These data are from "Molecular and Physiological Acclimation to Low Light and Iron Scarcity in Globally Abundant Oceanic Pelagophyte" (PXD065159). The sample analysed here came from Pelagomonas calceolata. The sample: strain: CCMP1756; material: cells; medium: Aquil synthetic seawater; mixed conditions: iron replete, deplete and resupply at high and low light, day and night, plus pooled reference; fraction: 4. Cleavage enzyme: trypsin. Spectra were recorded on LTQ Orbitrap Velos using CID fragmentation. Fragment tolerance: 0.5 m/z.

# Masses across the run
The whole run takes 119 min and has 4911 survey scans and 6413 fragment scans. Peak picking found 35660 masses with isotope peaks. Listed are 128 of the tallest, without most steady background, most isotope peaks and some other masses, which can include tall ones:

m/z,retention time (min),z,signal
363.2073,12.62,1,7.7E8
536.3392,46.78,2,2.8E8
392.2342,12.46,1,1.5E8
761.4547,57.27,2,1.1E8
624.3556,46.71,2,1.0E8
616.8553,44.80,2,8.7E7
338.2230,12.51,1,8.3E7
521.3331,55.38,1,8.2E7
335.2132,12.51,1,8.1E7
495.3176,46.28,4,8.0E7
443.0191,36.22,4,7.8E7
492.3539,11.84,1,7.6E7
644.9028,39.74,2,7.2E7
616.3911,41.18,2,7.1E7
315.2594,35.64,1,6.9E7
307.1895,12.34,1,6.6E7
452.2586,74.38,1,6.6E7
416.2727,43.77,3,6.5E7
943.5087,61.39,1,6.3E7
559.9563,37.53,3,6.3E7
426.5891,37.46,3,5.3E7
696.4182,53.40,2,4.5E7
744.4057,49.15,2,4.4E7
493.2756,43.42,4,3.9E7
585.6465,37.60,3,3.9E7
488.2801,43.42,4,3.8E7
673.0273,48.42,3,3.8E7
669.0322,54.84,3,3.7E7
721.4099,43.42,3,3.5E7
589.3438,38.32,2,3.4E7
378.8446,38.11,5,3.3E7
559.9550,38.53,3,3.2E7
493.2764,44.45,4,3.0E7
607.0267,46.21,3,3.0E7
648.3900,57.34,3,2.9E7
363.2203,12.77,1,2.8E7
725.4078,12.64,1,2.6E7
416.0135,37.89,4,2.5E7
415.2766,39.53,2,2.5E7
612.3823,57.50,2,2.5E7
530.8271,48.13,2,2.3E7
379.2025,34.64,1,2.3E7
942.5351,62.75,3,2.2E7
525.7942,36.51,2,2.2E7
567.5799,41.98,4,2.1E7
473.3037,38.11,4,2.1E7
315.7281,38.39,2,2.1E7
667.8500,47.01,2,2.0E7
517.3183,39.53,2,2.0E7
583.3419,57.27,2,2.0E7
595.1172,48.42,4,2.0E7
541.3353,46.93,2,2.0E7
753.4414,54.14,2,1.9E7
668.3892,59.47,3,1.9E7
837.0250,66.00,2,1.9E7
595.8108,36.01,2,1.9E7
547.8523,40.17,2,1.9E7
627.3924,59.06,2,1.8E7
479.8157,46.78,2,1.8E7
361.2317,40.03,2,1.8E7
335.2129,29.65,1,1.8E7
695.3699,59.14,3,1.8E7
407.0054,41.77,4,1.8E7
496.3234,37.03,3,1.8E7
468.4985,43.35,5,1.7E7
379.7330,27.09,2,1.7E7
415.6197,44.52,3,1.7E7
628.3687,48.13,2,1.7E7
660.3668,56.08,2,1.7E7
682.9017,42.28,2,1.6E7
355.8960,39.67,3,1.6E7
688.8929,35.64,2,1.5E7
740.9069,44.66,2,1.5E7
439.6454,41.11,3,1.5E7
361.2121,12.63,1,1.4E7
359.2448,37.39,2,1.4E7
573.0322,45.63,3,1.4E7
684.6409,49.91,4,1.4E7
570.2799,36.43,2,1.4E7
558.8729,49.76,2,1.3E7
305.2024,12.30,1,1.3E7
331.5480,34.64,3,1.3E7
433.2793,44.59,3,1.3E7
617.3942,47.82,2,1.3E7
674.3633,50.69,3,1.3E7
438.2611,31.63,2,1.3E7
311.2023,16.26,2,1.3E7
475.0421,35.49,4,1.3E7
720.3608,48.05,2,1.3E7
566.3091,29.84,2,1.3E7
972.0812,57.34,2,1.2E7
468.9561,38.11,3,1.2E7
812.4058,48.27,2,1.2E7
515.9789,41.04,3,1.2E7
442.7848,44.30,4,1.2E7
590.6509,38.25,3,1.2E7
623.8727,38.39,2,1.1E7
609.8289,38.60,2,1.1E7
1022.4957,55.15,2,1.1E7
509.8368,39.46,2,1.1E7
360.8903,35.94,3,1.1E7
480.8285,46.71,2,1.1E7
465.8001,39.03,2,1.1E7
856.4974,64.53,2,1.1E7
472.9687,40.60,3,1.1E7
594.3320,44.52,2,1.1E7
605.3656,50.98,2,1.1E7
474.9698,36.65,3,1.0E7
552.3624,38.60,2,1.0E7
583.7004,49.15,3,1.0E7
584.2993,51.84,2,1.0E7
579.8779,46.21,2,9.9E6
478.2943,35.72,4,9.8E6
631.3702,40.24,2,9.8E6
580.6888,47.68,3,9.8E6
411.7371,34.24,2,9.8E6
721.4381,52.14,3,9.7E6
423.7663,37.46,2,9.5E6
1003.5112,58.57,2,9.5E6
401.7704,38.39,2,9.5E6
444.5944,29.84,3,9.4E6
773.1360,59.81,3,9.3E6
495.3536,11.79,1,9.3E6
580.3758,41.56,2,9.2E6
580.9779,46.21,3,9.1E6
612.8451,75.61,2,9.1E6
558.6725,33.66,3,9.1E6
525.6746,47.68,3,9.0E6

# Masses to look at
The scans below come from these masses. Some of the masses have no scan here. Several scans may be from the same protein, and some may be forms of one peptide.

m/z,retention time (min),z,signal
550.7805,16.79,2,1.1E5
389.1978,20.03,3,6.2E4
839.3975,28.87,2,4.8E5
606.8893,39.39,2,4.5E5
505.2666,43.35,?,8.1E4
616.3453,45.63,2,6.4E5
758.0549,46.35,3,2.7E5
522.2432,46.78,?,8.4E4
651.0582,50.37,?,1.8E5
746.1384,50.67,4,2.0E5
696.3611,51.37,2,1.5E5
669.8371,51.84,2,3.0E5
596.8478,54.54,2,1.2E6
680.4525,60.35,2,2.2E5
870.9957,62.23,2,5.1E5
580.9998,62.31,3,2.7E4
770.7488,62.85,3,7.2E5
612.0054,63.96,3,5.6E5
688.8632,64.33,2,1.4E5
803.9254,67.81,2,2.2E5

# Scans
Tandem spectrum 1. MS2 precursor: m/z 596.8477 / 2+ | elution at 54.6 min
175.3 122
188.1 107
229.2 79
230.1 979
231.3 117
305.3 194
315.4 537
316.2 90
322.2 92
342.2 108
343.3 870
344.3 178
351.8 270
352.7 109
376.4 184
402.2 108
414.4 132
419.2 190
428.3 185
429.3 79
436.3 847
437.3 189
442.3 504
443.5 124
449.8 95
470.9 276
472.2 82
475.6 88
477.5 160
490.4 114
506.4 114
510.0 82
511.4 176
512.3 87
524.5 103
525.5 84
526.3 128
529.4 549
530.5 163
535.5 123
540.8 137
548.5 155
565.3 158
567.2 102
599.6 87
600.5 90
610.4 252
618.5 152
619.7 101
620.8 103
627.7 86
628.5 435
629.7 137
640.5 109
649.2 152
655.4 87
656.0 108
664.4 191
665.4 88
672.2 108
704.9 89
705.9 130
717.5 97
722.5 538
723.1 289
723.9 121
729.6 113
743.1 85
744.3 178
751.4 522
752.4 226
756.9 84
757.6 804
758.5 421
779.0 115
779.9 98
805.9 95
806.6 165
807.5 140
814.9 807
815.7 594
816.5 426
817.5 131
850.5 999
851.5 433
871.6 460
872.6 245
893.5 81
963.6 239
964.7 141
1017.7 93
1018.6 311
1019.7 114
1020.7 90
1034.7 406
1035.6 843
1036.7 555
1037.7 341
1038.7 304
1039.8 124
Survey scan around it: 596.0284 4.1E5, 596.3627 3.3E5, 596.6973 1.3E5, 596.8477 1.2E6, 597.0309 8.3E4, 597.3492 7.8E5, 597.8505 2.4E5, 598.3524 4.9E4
Ion assignments: 175.3 = y1 | 315.4 = a1 | 322.2 = y2 | 343.3 = b1 | 376.4 = y6^2 | 414.4 = a2 | 419.2 = y3-17 | 436.3 = y3 | 437.3 = y3 13C | 442.3 = b2 | 443.5 = b2 13C | 511.4 = b3-18 | 529.4 = b3 | 530.5 = b3 13C | 565.3 = y4 | 610.4 = b4-18 | 628.5 = b4 | 629.7 = b4 13C | 664.4 = y5 | 665.4 = y5 13C | 751.4 = y6 | 752.4 = y6 13C | 757.6 = b5 | 758.5 = b5 13C | 850.5 = y7 | 851.5 = y7 13C | 871.6 = b6 | 872.6 = b6 13C | 1018.6 = b7 | 1019.7 = b7 13C
Top hit: (tmt)-LVSVENFR
Confidence in the match: 99%
Source protein: Clusterin-associated protein 1 (PCAL00307_LOCUS15283, A0A7S4A080)

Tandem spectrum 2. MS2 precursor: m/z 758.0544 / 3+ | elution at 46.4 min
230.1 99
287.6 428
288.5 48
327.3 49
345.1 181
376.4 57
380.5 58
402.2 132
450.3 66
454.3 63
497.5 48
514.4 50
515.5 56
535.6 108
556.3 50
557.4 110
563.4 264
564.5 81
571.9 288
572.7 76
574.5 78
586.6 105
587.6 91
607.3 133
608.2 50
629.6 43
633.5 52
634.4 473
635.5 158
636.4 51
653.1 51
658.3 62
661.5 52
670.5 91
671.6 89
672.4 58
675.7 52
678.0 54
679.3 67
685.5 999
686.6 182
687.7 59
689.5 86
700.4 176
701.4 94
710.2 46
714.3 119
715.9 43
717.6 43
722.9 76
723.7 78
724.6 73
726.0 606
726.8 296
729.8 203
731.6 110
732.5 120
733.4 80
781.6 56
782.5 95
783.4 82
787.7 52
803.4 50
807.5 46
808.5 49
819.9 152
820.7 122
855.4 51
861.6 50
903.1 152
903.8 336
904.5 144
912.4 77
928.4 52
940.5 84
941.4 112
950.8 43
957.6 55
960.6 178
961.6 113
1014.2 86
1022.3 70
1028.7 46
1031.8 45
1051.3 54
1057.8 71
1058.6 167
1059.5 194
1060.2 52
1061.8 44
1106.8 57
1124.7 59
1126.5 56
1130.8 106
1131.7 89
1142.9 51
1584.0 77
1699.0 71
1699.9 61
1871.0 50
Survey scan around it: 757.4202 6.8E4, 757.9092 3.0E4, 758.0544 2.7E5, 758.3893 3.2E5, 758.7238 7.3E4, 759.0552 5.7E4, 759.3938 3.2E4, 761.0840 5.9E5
Ion assignments: 287.6 = y5^2 | 345.1 = y6^2 | 402.2 = y3 | 450.3 = b2 | 556.3 = y5-18 | 563.4 = b3 | 564.5 = b3 13C | 571.9 = y11^2 | 574.5 = y5 | 607.3 = y12^2 | 634.4 = b4 | 635.5 = b4 13C | 685.5 = y14^2 or b13^2 | 689.5 = y6 | 726.0 = b14-18^2 | 731.6 = b5 | 819.9 = y17^2 | 855.4 = y18^2 | 903.8 = y8 or b7 | 940.5 = y20^2 | 957.6 = y9-17 | 960.6 = b8 | 961.6 = b8 13C | 1014.2 = b19^2 | 1059.5 = b9 | 1130.8 = b10 | 1131.7 = b10 13C | 1584.0 = b15 | 1699.0 = b16 | 1699.9 = b16 13C | 1871.0 = b18
Top hit: (tmt)-YGLAPGDGVAPAAVDDGDRAR
Confidence in the match: 99%
Source protein: NADP-dependent oxidoreductase domain-containing protein (PECAL_4P03360, A0A8J2SUL4)

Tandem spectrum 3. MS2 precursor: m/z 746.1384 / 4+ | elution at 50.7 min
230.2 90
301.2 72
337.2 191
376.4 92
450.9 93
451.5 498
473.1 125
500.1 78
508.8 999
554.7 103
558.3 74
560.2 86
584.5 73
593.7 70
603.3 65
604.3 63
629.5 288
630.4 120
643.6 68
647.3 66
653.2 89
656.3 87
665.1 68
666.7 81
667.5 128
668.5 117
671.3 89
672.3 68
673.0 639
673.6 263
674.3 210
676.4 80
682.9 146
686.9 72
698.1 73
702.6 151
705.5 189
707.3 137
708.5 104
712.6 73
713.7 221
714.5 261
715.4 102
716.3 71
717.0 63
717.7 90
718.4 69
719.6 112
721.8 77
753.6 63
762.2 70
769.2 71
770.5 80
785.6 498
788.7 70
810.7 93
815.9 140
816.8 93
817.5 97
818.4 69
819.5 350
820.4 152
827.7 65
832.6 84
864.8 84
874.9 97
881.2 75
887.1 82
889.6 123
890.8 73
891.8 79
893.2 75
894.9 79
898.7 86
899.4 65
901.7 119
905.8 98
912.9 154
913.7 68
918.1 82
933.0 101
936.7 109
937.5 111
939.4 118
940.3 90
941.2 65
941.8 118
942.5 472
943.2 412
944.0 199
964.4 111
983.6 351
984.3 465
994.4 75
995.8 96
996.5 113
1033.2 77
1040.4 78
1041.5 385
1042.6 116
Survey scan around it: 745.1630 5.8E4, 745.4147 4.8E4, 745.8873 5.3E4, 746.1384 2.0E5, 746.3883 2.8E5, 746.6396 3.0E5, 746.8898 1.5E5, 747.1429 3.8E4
Ion assignments: 301.2 = b1 | 451.5 = b6^2 | 508.8 = b7^2 | 629.5 = y6 | 630.4 = y6 13C | 673.0 = y11^2 | 673.6 = b4 | 762.2 = b12^2 | 819.5 = b13^2 | 889.6 = y15^2 | 901.7 = b6 | 905.8 = b15^2 | 983.6 = y17^2 | 1041.5 = y18^2
Top hit: (tmt)-ATRDIDDTSFGNDTAAK(tmt)DAAQALR
Confidence in the match: 95%
Source protein: Tripeptidyl-peptidase II (PCAL00307_LOCUS17511, A0A7S4A349)

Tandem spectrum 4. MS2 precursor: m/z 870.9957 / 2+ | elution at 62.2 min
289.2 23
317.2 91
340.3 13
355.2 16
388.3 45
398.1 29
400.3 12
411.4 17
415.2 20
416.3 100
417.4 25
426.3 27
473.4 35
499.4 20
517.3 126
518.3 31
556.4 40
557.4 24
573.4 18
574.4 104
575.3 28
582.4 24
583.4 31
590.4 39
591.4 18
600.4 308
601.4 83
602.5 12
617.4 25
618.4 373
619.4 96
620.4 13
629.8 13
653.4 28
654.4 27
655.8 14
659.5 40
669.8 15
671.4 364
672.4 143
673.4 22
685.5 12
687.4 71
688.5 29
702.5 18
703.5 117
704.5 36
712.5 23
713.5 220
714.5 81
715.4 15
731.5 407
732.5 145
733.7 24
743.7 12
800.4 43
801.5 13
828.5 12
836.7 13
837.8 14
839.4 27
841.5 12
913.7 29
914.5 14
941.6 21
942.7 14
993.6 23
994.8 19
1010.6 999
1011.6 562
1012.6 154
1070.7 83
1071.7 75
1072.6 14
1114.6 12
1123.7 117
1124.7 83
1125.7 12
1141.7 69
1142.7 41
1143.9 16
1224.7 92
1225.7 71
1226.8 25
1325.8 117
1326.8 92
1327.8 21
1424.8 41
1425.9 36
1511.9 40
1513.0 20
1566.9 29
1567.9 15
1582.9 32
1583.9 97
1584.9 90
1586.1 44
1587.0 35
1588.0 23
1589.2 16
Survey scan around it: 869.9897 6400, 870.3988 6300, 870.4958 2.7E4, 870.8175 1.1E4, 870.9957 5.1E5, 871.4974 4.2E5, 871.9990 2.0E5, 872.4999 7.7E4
Ion assignments: 289.2 = a1 | 317.2 = b1 | 388.3 = a2 | 415.2 = y3-17 | 416.3 = b2 | 417.4 = b2 13C | 499.4 = b3-18 | 517.3 = b3 | 518.3 = b3 13C | 582.4 = y5-18 | 583.4 = y5-17 | 590.4 = a4 | 600.4 = y5 | 601.4 = y5 13C | 618.4 = b4 | 619.4 = b4 13C | 653.4 = y6-18 | 671.4 = y6 | 672.4 = y6 13C | 703.5 = a5 | 713.5 = b5-18 | 714.5 = b5-18 13C | 731.5 = b5 | 732.5 = b5 13C | 800.4 = y7 | 801.5 = y7 13C | 941.6 = b7 | 942.7 = b7 13C | 993.6 = y9-17 | 1010.6 = y9 | 1011.6 = y9 13C | 1070.7 = b8 | 1123.7 = y10 | 1124.7 = y10 13C | 1141.7 = b9 | 1142.7 = b9 13C | 1224.7 = y11 | 1225.7 = y11 13C | 1325.8 = y12 | 1326.8 = y12 13C | 1424.8 = y13 | 1425.9 = y13 13C | 1566.9 = b13 | 1567.9 = b13 13C
Top hit: (tmt)-SVTTIPLEAPAWAR
Confidence in the match: 99%
Source protein: Tripeptidyl-peptidase II (PCAL00307_LOCUS17511, A0A7S4A349)

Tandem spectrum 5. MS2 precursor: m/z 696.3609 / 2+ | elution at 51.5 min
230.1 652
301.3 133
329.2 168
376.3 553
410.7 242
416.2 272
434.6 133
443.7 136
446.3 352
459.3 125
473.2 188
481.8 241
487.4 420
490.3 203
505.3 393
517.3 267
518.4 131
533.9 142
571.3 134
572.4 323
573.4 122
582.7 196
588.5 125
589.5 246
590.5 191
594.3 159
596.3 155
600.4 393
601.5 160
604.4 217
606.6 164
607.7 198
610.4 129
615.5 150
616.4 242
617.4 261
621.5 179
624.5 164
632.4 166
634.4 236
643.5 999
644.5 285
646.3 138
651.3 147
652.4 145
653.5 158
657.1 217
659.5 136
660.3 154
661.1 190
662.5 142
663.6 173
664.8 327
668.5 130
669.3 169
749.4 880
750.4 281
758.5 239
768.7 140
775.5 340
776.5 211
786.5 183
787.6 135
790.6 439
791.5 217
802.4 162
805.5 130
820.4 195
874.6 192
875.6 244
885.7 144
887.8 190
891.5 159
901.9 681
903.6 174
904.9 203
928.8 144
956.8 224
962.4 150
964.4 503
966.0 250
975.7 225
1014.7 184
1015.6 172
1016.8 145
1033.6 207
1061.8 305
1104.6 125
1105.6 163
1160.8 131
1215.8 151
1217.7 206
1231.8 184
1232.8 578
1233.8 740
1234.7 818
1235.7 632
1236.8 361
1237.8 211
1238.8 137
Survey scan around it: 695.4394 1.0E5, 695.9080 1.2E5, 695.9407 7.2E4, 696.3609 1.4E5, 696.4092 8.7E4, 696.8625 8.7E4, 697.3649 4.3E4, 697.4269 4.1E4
Ion assignments: 487.4 = b3-18 | 505.3 = b3 | 572.4 = y6 | 573.4 = y6 13C | 616.4 = b4-18 | 634.4 = b4 | 643.5 = y7 | 644.5 = y7 13C | 749.4 = b5 | 750.4 = b5 13C | 758.5 = y8 | 802.4 = b6-18 | 820.4 = b6 | 891.5 = b7 | 962.4 = b8 | 1033.6 = b9 | 1104.6 = b10 | 1105.6 = y11 | 1217.7 = b11
Top hit: (tmt)-GSMEDAAAAALR
Confidence in the match: 99%
Source protein: Tripeptidyl-peptidase II (PCAL00307_LOCUS17511, A0A7S4A349)

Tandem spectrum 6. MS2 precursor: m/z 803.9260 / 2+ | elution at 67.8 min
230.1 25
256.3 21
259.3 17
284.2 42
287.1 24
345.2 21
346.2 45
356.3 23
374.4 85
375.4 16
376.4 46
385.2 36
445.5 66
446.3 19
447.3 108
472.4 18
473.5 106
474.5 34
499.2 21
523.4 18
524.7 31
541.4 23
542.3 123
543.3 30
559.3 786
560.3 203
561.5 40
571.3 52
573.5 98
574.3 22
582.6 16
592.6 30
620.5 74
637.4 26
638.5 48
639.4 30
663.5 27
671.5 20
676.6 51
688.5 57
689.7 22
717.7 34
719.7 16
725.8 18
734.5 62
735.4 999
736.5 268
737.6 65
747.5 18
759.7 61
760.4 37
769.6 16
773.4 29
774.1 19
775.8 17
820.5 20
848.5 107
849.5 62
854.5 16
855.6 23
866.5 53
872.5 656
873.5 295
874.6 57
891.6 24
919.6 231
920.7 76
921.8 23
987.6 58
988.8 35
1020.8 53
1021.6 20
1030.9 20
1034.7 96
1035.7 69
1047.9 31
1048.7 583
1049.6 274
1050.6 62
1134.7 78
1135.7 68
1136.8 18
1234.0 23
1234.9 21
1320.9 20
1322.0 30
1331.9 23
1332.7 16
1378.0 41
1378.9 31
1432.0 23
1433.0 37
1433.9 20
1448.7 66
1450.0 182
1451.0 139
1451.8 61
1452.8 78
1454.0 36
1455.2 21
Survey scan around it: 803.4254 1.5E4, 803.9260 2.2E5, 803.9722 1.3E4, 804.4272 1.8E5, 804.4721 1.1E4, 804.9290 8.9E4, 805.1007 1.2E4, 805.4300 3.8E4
Ion assignments: 356.3 = b2-18 | 374.4 = b2 | 375.4 = b2 13C | 473.5 = b3 | 474.5 = b3 13C | 541.4 = y4-18 | 542.3 = y4-17 | 543.3 = y4-17 13C | 559.3 = y4 | 560.3 = y4 13C | 620.5 = b4 | 688.5 = y5 | 689.7 = y5 13C | 735.4 = b5 | 736.5 = b5 13C | 848.5 = b6 | 849.5 = b6 13C | 854.5 = y7-18 | 855.6 = y7-17 | 872.5 = y7 | 873.5 = y7 13C | 891.6 = a7 | 919.6 = b7 | 920.7 = b7 13C | 987.6 = y8 | 1048.7 = b8 | 1049.6 = b8 13C | 1134.7 = y9 | 1135.7 = y9 13C | 1320.9 = y11 | 1331.9 = b10 | 1332.7 = b10 13C | 1433.0 = b11 | 1433.9 = b11 13C
Top hit: (tmt)-GSVFDLAEPWTR
Confidence in the match: 99%
Source protein: isoleucine--tRNA ligase (PECAL_4P10830, A0A8J2SU92)

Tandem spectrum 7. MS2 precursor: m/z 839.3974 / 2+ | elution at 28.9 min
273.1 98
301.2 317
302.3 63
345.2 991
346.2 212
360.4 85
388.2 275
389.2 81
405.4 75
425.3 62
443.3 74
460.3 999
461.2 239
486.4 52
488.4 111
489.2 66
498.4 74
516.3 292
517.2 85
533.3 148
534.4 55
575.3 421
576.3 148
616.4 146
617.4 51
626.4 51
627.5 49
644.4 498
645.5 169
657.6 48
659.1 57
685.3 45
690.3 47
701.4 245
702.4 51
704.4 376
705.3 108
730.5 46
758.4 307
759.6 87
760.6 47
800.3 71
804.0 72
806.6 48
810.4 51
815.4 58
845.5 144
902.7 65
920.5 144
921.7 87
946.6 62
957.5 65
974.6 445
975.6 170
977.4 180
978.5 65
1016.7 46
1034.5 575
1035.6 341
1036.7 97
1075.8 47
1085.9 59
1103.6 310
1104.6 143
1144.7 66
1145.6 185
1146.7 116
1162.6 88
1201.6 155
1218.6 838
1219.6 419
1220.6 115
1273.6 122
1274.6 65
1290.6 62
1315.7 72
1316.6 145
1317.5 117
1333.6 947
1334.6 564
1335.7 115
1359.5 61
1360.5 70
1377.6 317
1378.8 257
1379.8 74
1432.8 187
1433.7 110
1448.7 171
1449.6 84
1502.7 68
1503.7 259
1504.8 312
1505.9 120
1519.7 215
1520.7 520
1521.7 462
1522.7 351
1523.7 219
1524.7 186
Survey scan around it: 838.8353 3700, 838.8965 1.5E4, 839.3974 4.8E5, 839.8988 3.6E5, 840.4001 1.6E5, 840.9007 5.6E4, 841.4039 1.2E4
Ion assignments: 273.1 = a1 | 301.2 = b1 | 345.2 = y3 | 360.4 = a2 | 388.2 = b2 | 389.2 = b2 13C | 443.3 = y4-17 | 460.3 = y4 | 461.2 = y4 13C | 488.4 = a3 | 498.4 = b3-18 | 516.3 = b3 | 517.2 = b3 13C | 575.3 = y5 | 576.3 = y5 13C | 616.4 = a4 | 626.4 = b4-18 | 644.4 = b4 | 645.5 = b4 13C | 701.4 = b5 | 702.4 = b5 13C | 704.4 = y6 | 705.3 = y6 13C | 730.5 = a6 | 758.4 = b6 | 759.6 = b6 13C | 815.4 = y7-18 | 845.5 = b7 | 920.5 = y8 | 946.6 = a8 | 957.5 = b8-17 | 974.6 = b8 | 975.6 = b8 13C | 977.4 = y9 | 978.5 = y9 13C | 1034.5 = y10 | 1035.6 = y10 13C | 1103.6 = b9 | 1104.6 = b9 13C | 1145.6 = y11-17 | 1146.7 = y11-17 13C | 1162.6 = y11 | 1201.6 = b10-17 | 1218.6 = b10 | 1219.6 = b10 13C | 1273.6 = y12-17 | 1274.6 = y12-17 13C | 1290.6 = y12 | 1315.7 = b11-18 | 1316.6 = b11-17 | 1317.5 = b11-17 13C | 1333.6 = b11 | 1334.6 = b11 13C | 1360.5 = y13-17 | 1377.6 = y13 | 1378.8 = y13 13C | 1432.8 = b12 | 1433.7 = b12 13C | 1503.7 = b13
Top hit: (tmt)-ASQQGGSEEDDVAR
Confidence in the match: 99%
Source protein: Uncharacterized protein (PECAL_1P06210, A0A8J2S6X9)

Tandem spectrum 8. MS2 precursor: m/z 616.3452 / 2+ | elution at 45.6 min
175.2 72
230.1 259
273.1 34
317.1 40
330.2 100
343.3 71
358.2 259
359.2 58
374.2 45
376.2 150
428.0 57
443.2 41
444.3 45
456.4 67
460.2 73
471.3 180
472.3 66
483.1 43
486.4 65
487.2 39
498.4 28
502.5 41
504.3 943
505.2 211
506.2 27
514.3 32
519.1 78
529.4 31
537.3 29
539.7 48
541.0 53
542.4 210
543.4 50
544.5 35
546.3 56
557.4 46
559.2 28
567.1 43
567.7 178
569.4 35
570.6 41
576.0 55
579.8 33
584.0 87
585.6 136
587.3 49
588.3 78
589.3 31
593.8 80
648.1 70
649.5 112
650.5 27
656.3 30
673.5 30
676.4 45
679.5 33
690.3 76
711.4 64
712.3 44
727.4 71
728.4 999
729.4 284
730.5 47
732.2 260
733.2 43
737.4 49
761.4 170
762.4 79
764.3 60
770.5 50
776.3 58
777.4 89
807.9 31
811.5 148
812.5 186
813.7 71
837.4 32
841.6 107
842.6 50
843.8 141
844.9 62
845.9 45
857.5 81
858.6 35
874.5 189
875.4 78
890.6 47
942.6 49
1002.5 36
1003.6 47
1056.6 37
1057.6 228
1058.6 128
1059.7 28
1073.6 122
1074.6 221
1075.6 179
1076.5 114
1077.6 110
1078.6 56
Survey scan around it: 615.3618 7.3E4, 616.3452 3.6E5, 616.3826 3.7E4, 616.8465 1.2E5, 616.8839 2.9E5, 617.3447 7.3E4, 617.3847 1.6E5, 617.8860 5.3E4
Ion assignments: 175.2 = y1 | 273.1 = y2-17 | 330.2 = a1 | 358.2 = b1 | 359.2 = b1 13C | 374.2 = y3-17 | 443.2 = a2 | 471.3 = b2 | 472.3 = b2 13C | 486.4 = y4-18 | 504.3 = y4 | 505.2 = y4 13C | 514.3 = a3 | 542.4 = b3 | 543.4 = b3 13C | 690.3 = y6 | 711.4 = b5-17 | 728.4 = b5 | 729.4 = b5 13C | 761.4 = y7 | 762.4 = y7 13C | 841.6 = b6 | 842.6 = b6 13C | 857.5 = y8-17 | 858.6 = y8-17 13C | 874.5 = y8 | 875.4 = y8 13C | 942.6 = b7 | 1057.6 = b8 | 1058.6 = b8 13C
Top hit: (tmt)-QLAADITDR
Confidence in the match: 95%
Source protein: Clusterin-associated protein 1 (PCAL00307_LOCUS15283, A0A7S4A080)

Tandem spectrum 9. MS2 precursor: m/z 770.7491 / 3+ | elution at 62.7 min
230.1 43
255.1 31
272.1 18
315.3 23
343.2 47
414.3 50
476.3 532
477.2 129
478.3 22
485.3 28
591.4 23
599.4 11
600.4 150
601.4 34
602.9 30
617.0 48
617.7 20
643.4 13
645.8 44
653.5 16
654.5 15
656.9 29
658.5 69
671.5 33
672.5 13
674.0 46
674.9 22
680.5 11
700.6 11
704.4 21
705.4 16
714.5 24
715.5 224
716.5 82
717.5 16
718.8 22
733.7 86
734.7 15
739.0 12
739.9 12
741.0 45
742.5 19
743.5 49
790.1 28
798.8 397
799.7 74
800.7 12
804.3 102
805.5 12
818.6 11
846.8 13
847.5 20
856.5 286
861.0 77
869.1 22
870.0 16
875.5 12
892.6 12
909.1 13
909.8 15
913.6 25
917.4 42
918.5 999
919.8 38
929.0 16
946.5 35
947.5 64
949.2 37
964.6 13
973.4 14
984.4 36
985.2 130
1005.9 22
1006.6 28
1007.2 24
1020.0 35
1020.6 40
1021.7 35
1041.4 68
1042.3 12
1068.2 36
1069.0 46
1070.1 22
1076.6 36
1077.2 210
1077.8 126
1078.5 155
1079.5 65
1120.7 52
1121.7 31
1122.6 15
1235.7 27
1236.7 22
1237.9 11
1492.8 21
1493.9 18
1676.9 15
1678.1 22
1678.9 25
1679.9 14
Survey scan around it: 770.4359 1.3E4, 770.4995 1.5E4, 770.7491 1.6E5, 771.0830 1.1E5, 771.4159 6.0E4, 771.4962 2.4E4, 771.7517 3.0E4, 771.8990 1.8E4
Ion assignments: 315.3 = a1 | 343.2 = b1 | 414.3 = b2 | 476.3 = y4 | 477.2 = y4 13C | 485.3 = b3 | 591.4 = y5 | 600.4 = b4 | 601.4 = b4 13C | 617.0 = b7^2 | 674.0 = b9^2 | 704.4 = y6 | 715.5 = b5 | 716.5 = b5 13C | 798.8 = y12^2 | 804.3 = b11^2 | 875.5 = b6 | 913.6 = y14^2 | 918.5 = b13^2 | 947.5 = y8-17 | 949.2 = y15^2 | 964.6 = y8 | 1020.0 = b15^2 | 1078.5 = y10 | 1079.5 = y10 13C
Top hit: (tmt)-IAADDC(cam)K(tmt)GGFLLDGFPR
Confidence in the match: 99%
Source protein: Adenylate kinase active site lid domain-containing protein (PECAL_4P23440, A0A8J2X4Y9)

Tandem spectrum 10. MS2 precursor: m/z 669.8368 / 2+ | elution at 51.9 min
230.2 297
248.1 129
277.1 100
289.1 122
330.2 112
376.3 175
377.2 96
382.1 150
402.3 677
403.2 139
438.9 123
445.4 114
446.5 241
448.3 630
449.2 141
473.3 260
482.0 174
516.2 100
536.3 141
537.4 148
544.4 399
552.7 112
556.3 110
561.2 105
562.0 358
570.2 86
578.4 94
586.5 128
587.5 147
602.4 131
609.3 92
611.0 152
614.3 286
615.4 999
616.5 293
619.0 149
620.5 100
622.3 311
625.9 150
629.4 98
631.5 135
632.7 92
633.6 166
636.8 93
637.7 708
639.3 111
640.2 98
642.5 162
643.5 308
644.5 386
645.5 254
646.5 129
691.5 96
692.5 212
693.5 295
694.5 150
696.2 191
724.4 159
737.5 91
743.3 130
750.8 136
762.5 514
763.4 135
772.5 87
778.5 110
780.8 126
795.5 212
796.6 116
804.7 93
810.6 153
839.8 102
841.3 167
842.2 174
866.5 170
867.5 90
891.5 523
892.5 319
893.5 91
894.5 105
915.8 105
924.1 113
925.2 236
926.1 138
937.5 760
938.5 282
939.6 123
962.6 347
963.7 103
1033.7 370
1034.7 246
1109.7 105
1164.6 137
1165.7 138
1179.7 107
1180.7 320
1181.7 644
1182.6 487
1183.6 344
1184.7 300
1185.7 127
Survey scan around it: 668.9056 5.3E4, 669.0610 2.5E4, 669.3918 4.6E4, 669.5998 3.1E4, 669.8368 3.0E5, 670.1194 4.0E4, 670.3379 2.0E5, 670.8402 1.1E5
Ion assignments: 402.3 = b2 | 403.2 = b2 13C | 445.4 = a3 | 448.3 = y4 | 449.2 = y4 13C | 473.3 = b3 | 544.4 = b4 | 615.4 = b5 | 616.5 = b5 13C | 724.4 = y6 | 762.5 = b6 | 763.4 = b6 13C | 795.5 = y7 | 796.6 = y7 13C | 866.5 = y8 | 867.5 = y8 13C | 891.5 = b7 | 892.5 = b7 13C | 937.5 = y9 | 938.5 = y9 13C | 962.6 = b8 | 963.7 = b8 13C | 1033.7 = b9 | 1034.7 = b9 13C | 1164.6 = b10
Top hit: (tmt)-GDAAAFEAAMR
Confidence in the match: 99%
Source protein: Tripeptidyl-peptidase II (PCAL00307_LOCUS17511, A0A7S4A349)

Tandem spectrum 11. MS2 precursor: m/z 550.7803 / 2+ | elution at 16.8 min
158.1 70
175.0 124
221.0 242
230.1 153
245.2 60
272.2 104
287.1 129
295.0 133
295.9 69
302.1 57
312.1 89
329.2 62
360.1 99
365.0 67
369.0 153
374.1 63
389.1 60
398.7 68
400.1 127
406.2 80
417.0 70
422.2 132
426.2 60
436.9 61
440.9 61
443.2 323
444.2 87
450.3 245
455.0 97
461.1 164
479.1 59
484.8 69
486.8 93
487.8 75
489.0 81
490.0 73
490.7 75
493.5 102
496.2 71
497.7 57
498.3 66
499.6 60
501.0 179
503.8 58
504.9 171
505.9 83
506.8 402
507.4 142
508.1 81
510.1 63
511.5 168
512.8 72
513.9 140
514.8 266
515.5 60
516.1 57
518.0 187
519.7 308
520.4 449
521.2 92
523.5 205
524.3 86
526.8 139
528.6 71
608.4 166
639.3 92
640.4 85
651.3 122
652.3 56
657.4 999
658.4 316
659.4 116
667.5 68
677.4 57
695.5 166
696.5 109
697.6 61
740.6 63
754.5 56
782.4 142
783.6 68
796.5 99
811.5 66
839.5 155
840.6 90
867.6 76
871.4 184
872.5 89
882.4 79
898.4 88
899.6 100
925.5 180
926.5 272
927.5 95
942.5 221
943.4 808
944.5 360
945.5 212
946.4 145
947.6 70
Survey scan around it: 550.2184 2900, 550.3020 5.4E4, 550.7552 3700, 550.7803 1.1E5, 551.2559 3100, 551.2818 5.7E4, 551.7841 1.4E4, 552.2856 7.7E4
Ion assignments: 158.1 = y1-17 | 175.0 = y1 | 245.2 = y2-17 | 287.1 = b1 | 302.1 = y3-17 | 389.1 = y4-17 | 406.2 = y4 | 422.2 = a2 | 450.3 = b2 | 608.4 = b4 | 651.3 = y7 | 652.3 = y7 13C | 677.4 = b5-18 | 695.5 = b5 | 782.4 = b6 | 783.6 = b6 13C | 811.5 = a7 | 839.5 = b7 | 840.6 = b7 13C | 926.5 = b8 | 927.5 = b8 13C
Top hit: (tmt)-GYTGSSGSR
Confidence in the match: 85%
Source protein: phenylalanine--tRNA ligase (PECAL_3P14310, A0A8J2WYT6)

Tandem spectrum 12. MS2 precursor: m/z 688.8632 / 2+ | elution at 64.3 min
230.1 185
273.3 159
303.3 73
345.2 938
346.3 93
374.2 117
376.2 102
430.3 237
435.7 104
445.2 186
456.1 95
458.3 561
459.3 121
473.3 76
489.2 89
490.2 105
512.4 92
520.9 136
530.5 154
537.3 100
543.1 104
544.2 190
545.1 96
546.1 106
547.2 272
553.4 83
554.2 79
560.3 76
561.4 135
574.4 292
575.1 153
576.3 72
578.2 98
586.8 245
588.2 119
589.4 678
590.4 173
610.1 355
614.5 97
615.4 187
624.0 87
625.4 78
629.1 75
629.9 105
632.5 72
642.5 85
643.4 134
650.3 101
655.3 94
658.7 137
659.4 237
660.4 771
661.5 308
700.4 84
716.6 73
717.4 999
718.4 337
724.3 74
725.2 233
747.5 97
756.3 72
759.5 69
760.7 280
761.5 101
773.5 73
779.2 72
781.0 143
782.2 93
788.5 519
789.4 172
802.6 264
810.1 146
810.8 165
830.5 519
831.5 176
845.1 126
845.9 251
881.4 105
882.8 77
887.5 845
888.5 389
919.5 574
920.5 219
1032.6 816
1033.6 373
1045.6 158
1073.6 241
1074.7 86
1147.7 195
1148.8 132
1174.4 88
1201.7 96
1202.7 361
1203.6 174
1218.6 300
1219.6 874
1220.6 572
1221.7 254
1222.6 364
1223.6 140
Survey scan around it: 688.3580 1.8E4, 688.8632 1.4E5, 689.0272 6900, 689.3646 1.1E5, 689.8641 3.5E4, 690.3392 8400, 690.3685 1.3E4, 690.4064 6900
Ion assignments: 345.2 = b1 | 430.3 = a2 | 458.3 = b2 | 459.3 = b2 13C | 473.3 = y3-17 | 490.2 = y3 | 547.2 = y4 | 561.4 = a3 | 589.4 = b3 | 590.4 = b3 13C | 632.5 = a4 | 643.4 = y5-17 or b4-17 | 660.4 = y5 or b4 | 717.4 = y6 | 718.4 = y6 13C | 788.5 = y7 | 789.4 = y7 13C | 830.5 = b6 | 831.5 = b6 13C | 887.5 = b7 | 888.5 = b7 13C | 919.5 = y8 | 920.5 = y8 13C | 1032.6 = y9 | 1033.6 = y9 13C | 1073.6 = b8 | 1074.7 = b8 13C | 1202.7 = b9 | 1203.6 = b9 13C
Top hit: (tmt)-DLMAGLGWER
Confidence in the match: 99%
Source protein: Tripeptidyl-peptidase II (PCAL00307_LOCUS17511, A0A7S4A349)

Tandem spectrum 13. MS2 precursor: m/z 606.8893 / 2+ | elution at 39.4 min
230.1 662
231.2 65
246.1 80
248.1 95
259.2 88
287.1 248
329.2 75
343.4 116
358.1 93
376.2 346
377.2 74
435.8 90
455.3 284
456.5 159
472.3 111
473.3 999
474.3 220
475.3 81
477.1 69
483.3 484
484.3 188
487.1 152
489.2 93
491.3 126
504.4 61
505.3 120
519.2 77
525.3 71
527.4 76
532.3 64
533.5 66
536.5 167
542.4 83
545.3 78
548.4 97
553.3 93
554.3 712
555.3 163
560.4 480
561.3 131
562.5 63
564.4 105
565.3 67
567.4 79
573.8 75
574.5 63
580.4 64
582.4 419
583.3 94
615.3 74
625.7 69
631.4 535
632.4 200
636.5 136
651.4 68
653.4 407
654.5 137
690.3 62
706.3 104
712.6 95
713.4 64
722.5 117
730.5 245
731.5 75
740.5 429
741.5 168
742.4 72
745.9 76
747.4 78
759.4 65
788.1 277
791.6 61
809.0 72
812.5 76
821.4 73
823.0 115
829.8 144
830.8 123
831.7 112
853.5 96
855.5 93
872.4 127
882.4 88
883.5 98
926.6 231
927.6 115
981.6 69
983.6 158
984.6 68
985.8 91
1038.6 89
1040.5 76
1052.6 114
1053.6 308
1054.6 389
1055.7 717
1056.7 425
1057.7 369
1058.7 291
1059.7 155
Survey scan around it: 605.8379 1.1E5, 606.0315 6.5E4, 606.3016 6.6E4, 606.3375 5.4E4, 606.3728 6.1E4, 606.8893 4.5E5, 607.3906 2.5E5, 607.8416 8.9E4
Ion assignments: 259.2 = a1 | 287.1 = b1 | 376.2 = y1 | 377.2 = y1 13C | 455.3 = a3 or y2-18 | 473.3 = y2 | 474.3 = y2 13C | 483.3 = b3 | 484.3 = b3 13C | 542.4 = y3-18 | 560.4 = y3 | 561.3 = y3 13C | 564.4 = b4-18 | 582.4 = b4 | 583.3 = b4 13C | 631.4 = y4 | 632.4 = y4 13C | 653.4 = b5 | 654.5 = b5 13C | 722.5 = b6-18 | 730.5 = y5 | 731.5 = y5 13C | 740.5 = b6 | 741.5 = b6 13C | 812.5 = y6-17 | 926.6 = y7 | 927.6 = y7 13C
Top hit: (tmt)-GPVVASPK(tmt)
Confidence in the match: 99%
Source protein: Tripeptidyl-peptidase II (PCAL00307_LOCUS17511, A0A7S4A349)

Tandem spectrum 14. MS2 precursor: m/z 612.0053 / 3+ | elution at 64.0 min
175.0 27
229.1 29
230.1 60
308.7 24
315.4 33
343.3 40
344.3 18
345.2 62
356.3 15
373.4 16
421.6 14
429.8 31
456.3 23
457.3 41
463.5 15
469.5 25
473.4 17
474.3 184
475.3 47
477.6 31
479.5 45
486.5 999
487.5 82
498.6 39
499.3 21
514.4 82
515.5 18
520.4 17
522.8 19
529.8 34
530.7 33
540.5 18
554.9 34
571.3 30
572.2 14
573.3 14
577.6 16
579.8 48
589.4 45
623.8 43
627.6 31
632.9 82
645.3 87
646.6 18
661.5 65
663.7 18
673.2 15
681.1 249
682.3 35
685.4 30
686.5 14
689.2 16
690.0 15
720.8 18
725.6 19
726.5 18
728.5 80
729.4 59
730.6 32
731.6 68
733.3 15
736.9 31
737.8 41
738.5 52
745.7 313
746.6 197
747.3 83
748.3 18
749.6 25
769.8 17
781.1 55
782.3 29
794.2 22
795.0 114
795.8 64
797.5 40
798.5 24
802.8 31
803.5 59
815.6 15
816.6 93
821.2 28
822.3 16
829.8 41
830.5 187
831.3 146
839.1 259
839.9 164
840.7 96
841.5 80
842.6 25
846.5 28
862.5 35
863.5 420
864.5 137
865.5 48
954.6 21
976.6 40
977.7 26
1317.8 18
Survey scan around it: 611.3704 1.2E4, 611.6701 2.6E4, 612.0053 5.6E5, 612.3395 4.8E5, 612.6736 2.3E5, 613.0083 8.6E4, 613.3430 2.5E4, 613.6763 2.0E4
Ion assignments: 315.4 = a1 | 343.3 = b1 | 345.2 = y3 | 429.8 = y7^2 | 456.3 = y4-18 | 474.3 = y4 | 475.3 = y4 13C | 486.5 = y8^2 | 514.4 = b3 | 515.5 = b3 13C | 571.3 = y5-18 | 572.2 = y5-18 13C | 589.4 = y5 | 661.5 = b4 | 681.1 = b10^2 | 728.5 = y6-17 | 745.7 = b11^2 | 795.0 = b12^2 | 830.5 = b13^2 | 846.5 = b6-17 | 863.5 = b6 | 864.5 = b6 13C | 954.6 = y8-17 | 976.6 = b7 | 977.7 = b7 13C
Top hit: (tmt)-LNGFSDLLRDEVAR
Confidence in the match: 99%
Source protein: phenylalanine--tRNA ligase (PECAL_3P14310, A0A8J2WYT6)

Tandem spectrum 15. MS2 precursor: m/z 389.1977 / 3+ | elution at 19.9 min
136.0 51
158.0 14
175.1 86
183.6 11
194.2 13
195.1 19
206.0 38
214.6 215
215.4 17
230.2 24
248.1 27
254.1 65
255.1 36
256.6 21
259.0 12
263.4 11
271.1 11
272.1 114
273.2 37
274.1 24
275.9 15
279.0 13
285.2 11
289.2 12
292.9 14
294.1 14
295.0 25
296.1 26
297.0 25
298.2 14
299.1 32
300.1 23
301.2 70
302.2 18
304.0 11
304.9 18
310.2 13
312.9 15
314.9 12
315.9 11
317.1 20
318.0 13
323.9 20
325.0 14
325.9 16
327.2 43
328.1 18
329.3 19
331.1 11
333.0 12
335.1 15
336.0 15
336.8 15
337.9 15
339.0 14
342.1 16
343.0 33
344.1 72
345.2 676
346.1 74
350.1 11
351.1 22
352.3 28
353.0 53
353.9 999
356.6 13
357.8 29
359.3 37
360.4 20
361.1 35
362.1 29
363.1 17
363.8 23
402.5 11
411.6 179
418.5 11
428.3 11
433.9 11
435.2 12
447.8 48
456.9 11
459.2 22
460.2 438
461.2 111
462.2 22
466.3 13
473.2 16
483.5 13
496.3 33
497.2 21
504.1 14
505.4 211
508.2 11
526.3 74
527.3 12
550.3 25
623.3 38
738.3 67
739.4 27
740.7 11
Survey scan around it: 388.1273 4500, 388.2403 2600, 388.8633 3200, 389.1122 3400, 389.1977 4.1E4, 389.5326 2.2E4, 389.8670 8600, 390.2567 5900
Ion assignments: 136.0 = imm(Y) | 175.1 = y1 | 214.6 = y3^2 | 254.1 = y2-18 | 272.1 = y2 | 345.2 = b1 | 353.9 = y5^2 | 411.6 = y6^2 | 447.8 = b5^2 | 460.2 = b2 | 461.2 = b2 13C | 496.3 = b6^2 | 623.3 = b3 | 738.3 = b4 | 739.4 = b4 13C
Top hit: (tmt)-DDYDRPR
Confidence in the match: 98%
Source protein: RRM domain-containing protein (PECAL_1P25110, A0A8J2S8L0)

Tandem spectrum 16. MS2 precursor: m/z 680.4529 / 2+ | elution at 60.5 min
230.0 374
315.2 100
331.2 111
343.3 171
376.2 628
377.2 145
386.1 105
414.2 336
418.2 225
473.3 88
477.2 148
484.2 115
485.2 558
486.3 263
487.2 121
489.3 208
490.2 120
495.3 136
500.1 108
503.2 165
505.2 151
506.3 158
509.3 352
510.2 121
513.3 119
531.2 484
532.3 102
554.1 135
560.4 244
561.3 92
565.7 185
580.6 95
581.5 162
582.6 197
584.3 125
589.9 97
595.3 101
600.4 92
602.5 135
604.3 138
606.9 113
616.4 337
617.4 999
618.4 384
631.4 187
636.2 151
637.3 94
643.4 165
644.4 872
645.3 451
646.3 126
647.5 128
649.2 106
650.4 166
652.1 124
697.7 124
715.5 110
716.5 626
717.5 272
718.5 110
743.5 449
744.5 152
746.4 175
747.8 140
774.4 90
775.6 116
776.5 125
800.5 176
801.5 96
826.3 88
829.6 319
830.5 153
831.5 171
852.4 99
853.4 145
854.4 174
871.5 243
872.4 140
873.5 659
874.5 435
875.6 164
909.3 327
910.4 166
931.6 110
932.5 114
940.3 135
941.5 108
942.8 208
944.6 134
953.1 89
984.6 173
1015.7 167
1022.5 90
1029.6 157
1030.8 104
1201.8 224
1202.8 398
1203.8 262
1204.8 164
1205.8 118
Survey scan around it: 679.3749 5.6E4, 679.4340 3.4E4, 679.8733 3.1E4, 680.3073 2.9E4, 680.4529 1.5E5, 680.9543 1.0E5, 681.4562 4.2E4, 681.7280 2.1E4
Ion assignments: 331.2 = b1 | 376.2 = y1 | 377.2 = y1 13C | 418.2 = b2 | 489.3 = y2 | 503.2 = a3 | 513.3 = b3-18 | 531.2 = b3 | 532.3 = b3 13C | 560.4 = y3 | 561.3 = y3 13C | 600.4 = y4-17 | 617.4 = y4 | 618.4 = y4 13C | 644.4 = b4 | 645.3 = b4 13C | 716.5 = y5 | 717.5 = y5 13C | 743.5 = b5 | 744.5 = b5 13C | 800.5 = b6 | 801.5 = b6 13C | 829.6 = y6 | 830.5 = y6 13C | 871.5 = b7 | 872.4 = b7 13C | 942.8 = y7 | 984.6 = b8 | 1029.6 = y8 | 1030.8 = y8 13C
Top hit: (tmt)-TSLLVGALK(tmt)
Confidence in the match: 99%
Source protein: phenylalanine--tRNA ligase (PECAL_3P14310, A0A8J2WYT6)

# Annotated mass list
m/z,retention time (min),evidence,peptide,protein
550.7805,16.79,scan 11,(tmt)-GYTGSSGSR,phenylalanine--tRNA ligase (A0A8J2WYT6)
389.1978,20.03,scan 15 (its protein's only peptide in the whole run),(tmt)-DDYDRPR,RRM domain-containing protein (A0A8J2S8L0) (rests on one peptide)
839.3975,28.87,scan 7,(tmt)-ASQQGGSEEDDVAR,Uncharacterized protein (A0A8J2S6X9)
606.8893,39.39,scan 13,(tmt)-GPVVASPK(tmt),Tripeptidyl-peptidase II (A0A7S4A349)
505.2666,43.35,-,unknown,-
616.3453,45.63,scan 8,(tmt)-QLAADITDR,Clusterin-associated protein 1 (A0A7S4A080)
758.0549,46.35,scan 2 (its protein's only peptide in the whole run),(tmt)-YGLAPGDGVAPAAVDDGDRAR,NADP-dependent oxidoreductase domain-containing protein (A0A8J2SUL4) (rests on one peptide)
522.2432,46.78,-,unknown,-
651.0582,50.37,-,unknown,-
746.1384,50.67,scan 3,(tmt)-ATRDIDDTSFGNDTAAK(tmt)DAAQALR,Tripeptidyl-peptidase II (A0A7S4A349)
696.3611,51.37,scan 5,(tmt)-GSMEDAAAAALR,Tripeptidyl-peptidase II (A0A7S4A349)
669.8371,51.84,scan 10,(tmt)-GDAAAFEAAMR,Tripeptidyl-peptidase II (A0A7S4A349)
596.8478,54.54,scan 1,(tmt)-LVSVENFR,Clusterin-associated protein 1 (A0A7S4A080)
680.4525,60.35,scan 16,(tmt)-TSLLVGALK(tmt),phenylalanine--tRNA ligase (A0A8J2WYT6)
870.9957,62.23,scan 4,(tmt)-SVTTIPLEAPAWAR,Tripeptidyl-peptidase II (A0A7S4A349)
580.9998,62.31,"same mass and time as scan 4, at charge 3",(tmt)-SVTTIPLEAPAWAR,Tripeptidyl-peptidase II (A0A7S4A349)
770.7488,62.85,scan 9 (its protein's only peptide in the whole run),(tmt)-IAADDC(cam)K(tmt)GGFLLDGFPR,Adenylate kinase active site lid domain-containing protein (A0A8J2X4Y9) (rests on one peptide)
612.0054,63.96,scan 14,(tmt)-LNGFSDLLRDEVAR,phenylalanine--tRNA ligase (A0A8J2WYT6)
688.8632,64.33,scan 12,(tmt)-DLMAGLGWER,Tripeptidyl-peptidase II (A0A7S4A349)
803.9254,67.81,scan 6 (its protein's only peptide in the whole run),(tmt)-GSVFDLAEPWTR,isoleucine--tRNA ligase (A0A8J2SU92) (rests on one peptide)

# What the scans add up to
- Scans 1 and 8: 2 peptides of Clusterin-associated protein 1 (PCAL00307_LOCUS15283, A0A7S4A080). These scans cover residues 21-28 and 138-146 of its 410 residues.
- Scans 3, 4, 5, 10, 12 and 13: 6 peptides of Tripeptidyl-peptidase II (PCAL00307_LOCUS17511, A0A7S4A349). These scans cover residues 863-884, 1168-1179, 1248-1271, 1296-1306 and 1371-1380 of its 1400 residues.
- Scans 11, 14 and 16: 3 peptides of phenylalanine--tRNA ligase (PECAL_3P14310, A0A8J2WYT6). These scans cover residues 407-420, 466-474 and 553-561 of its 633 residues.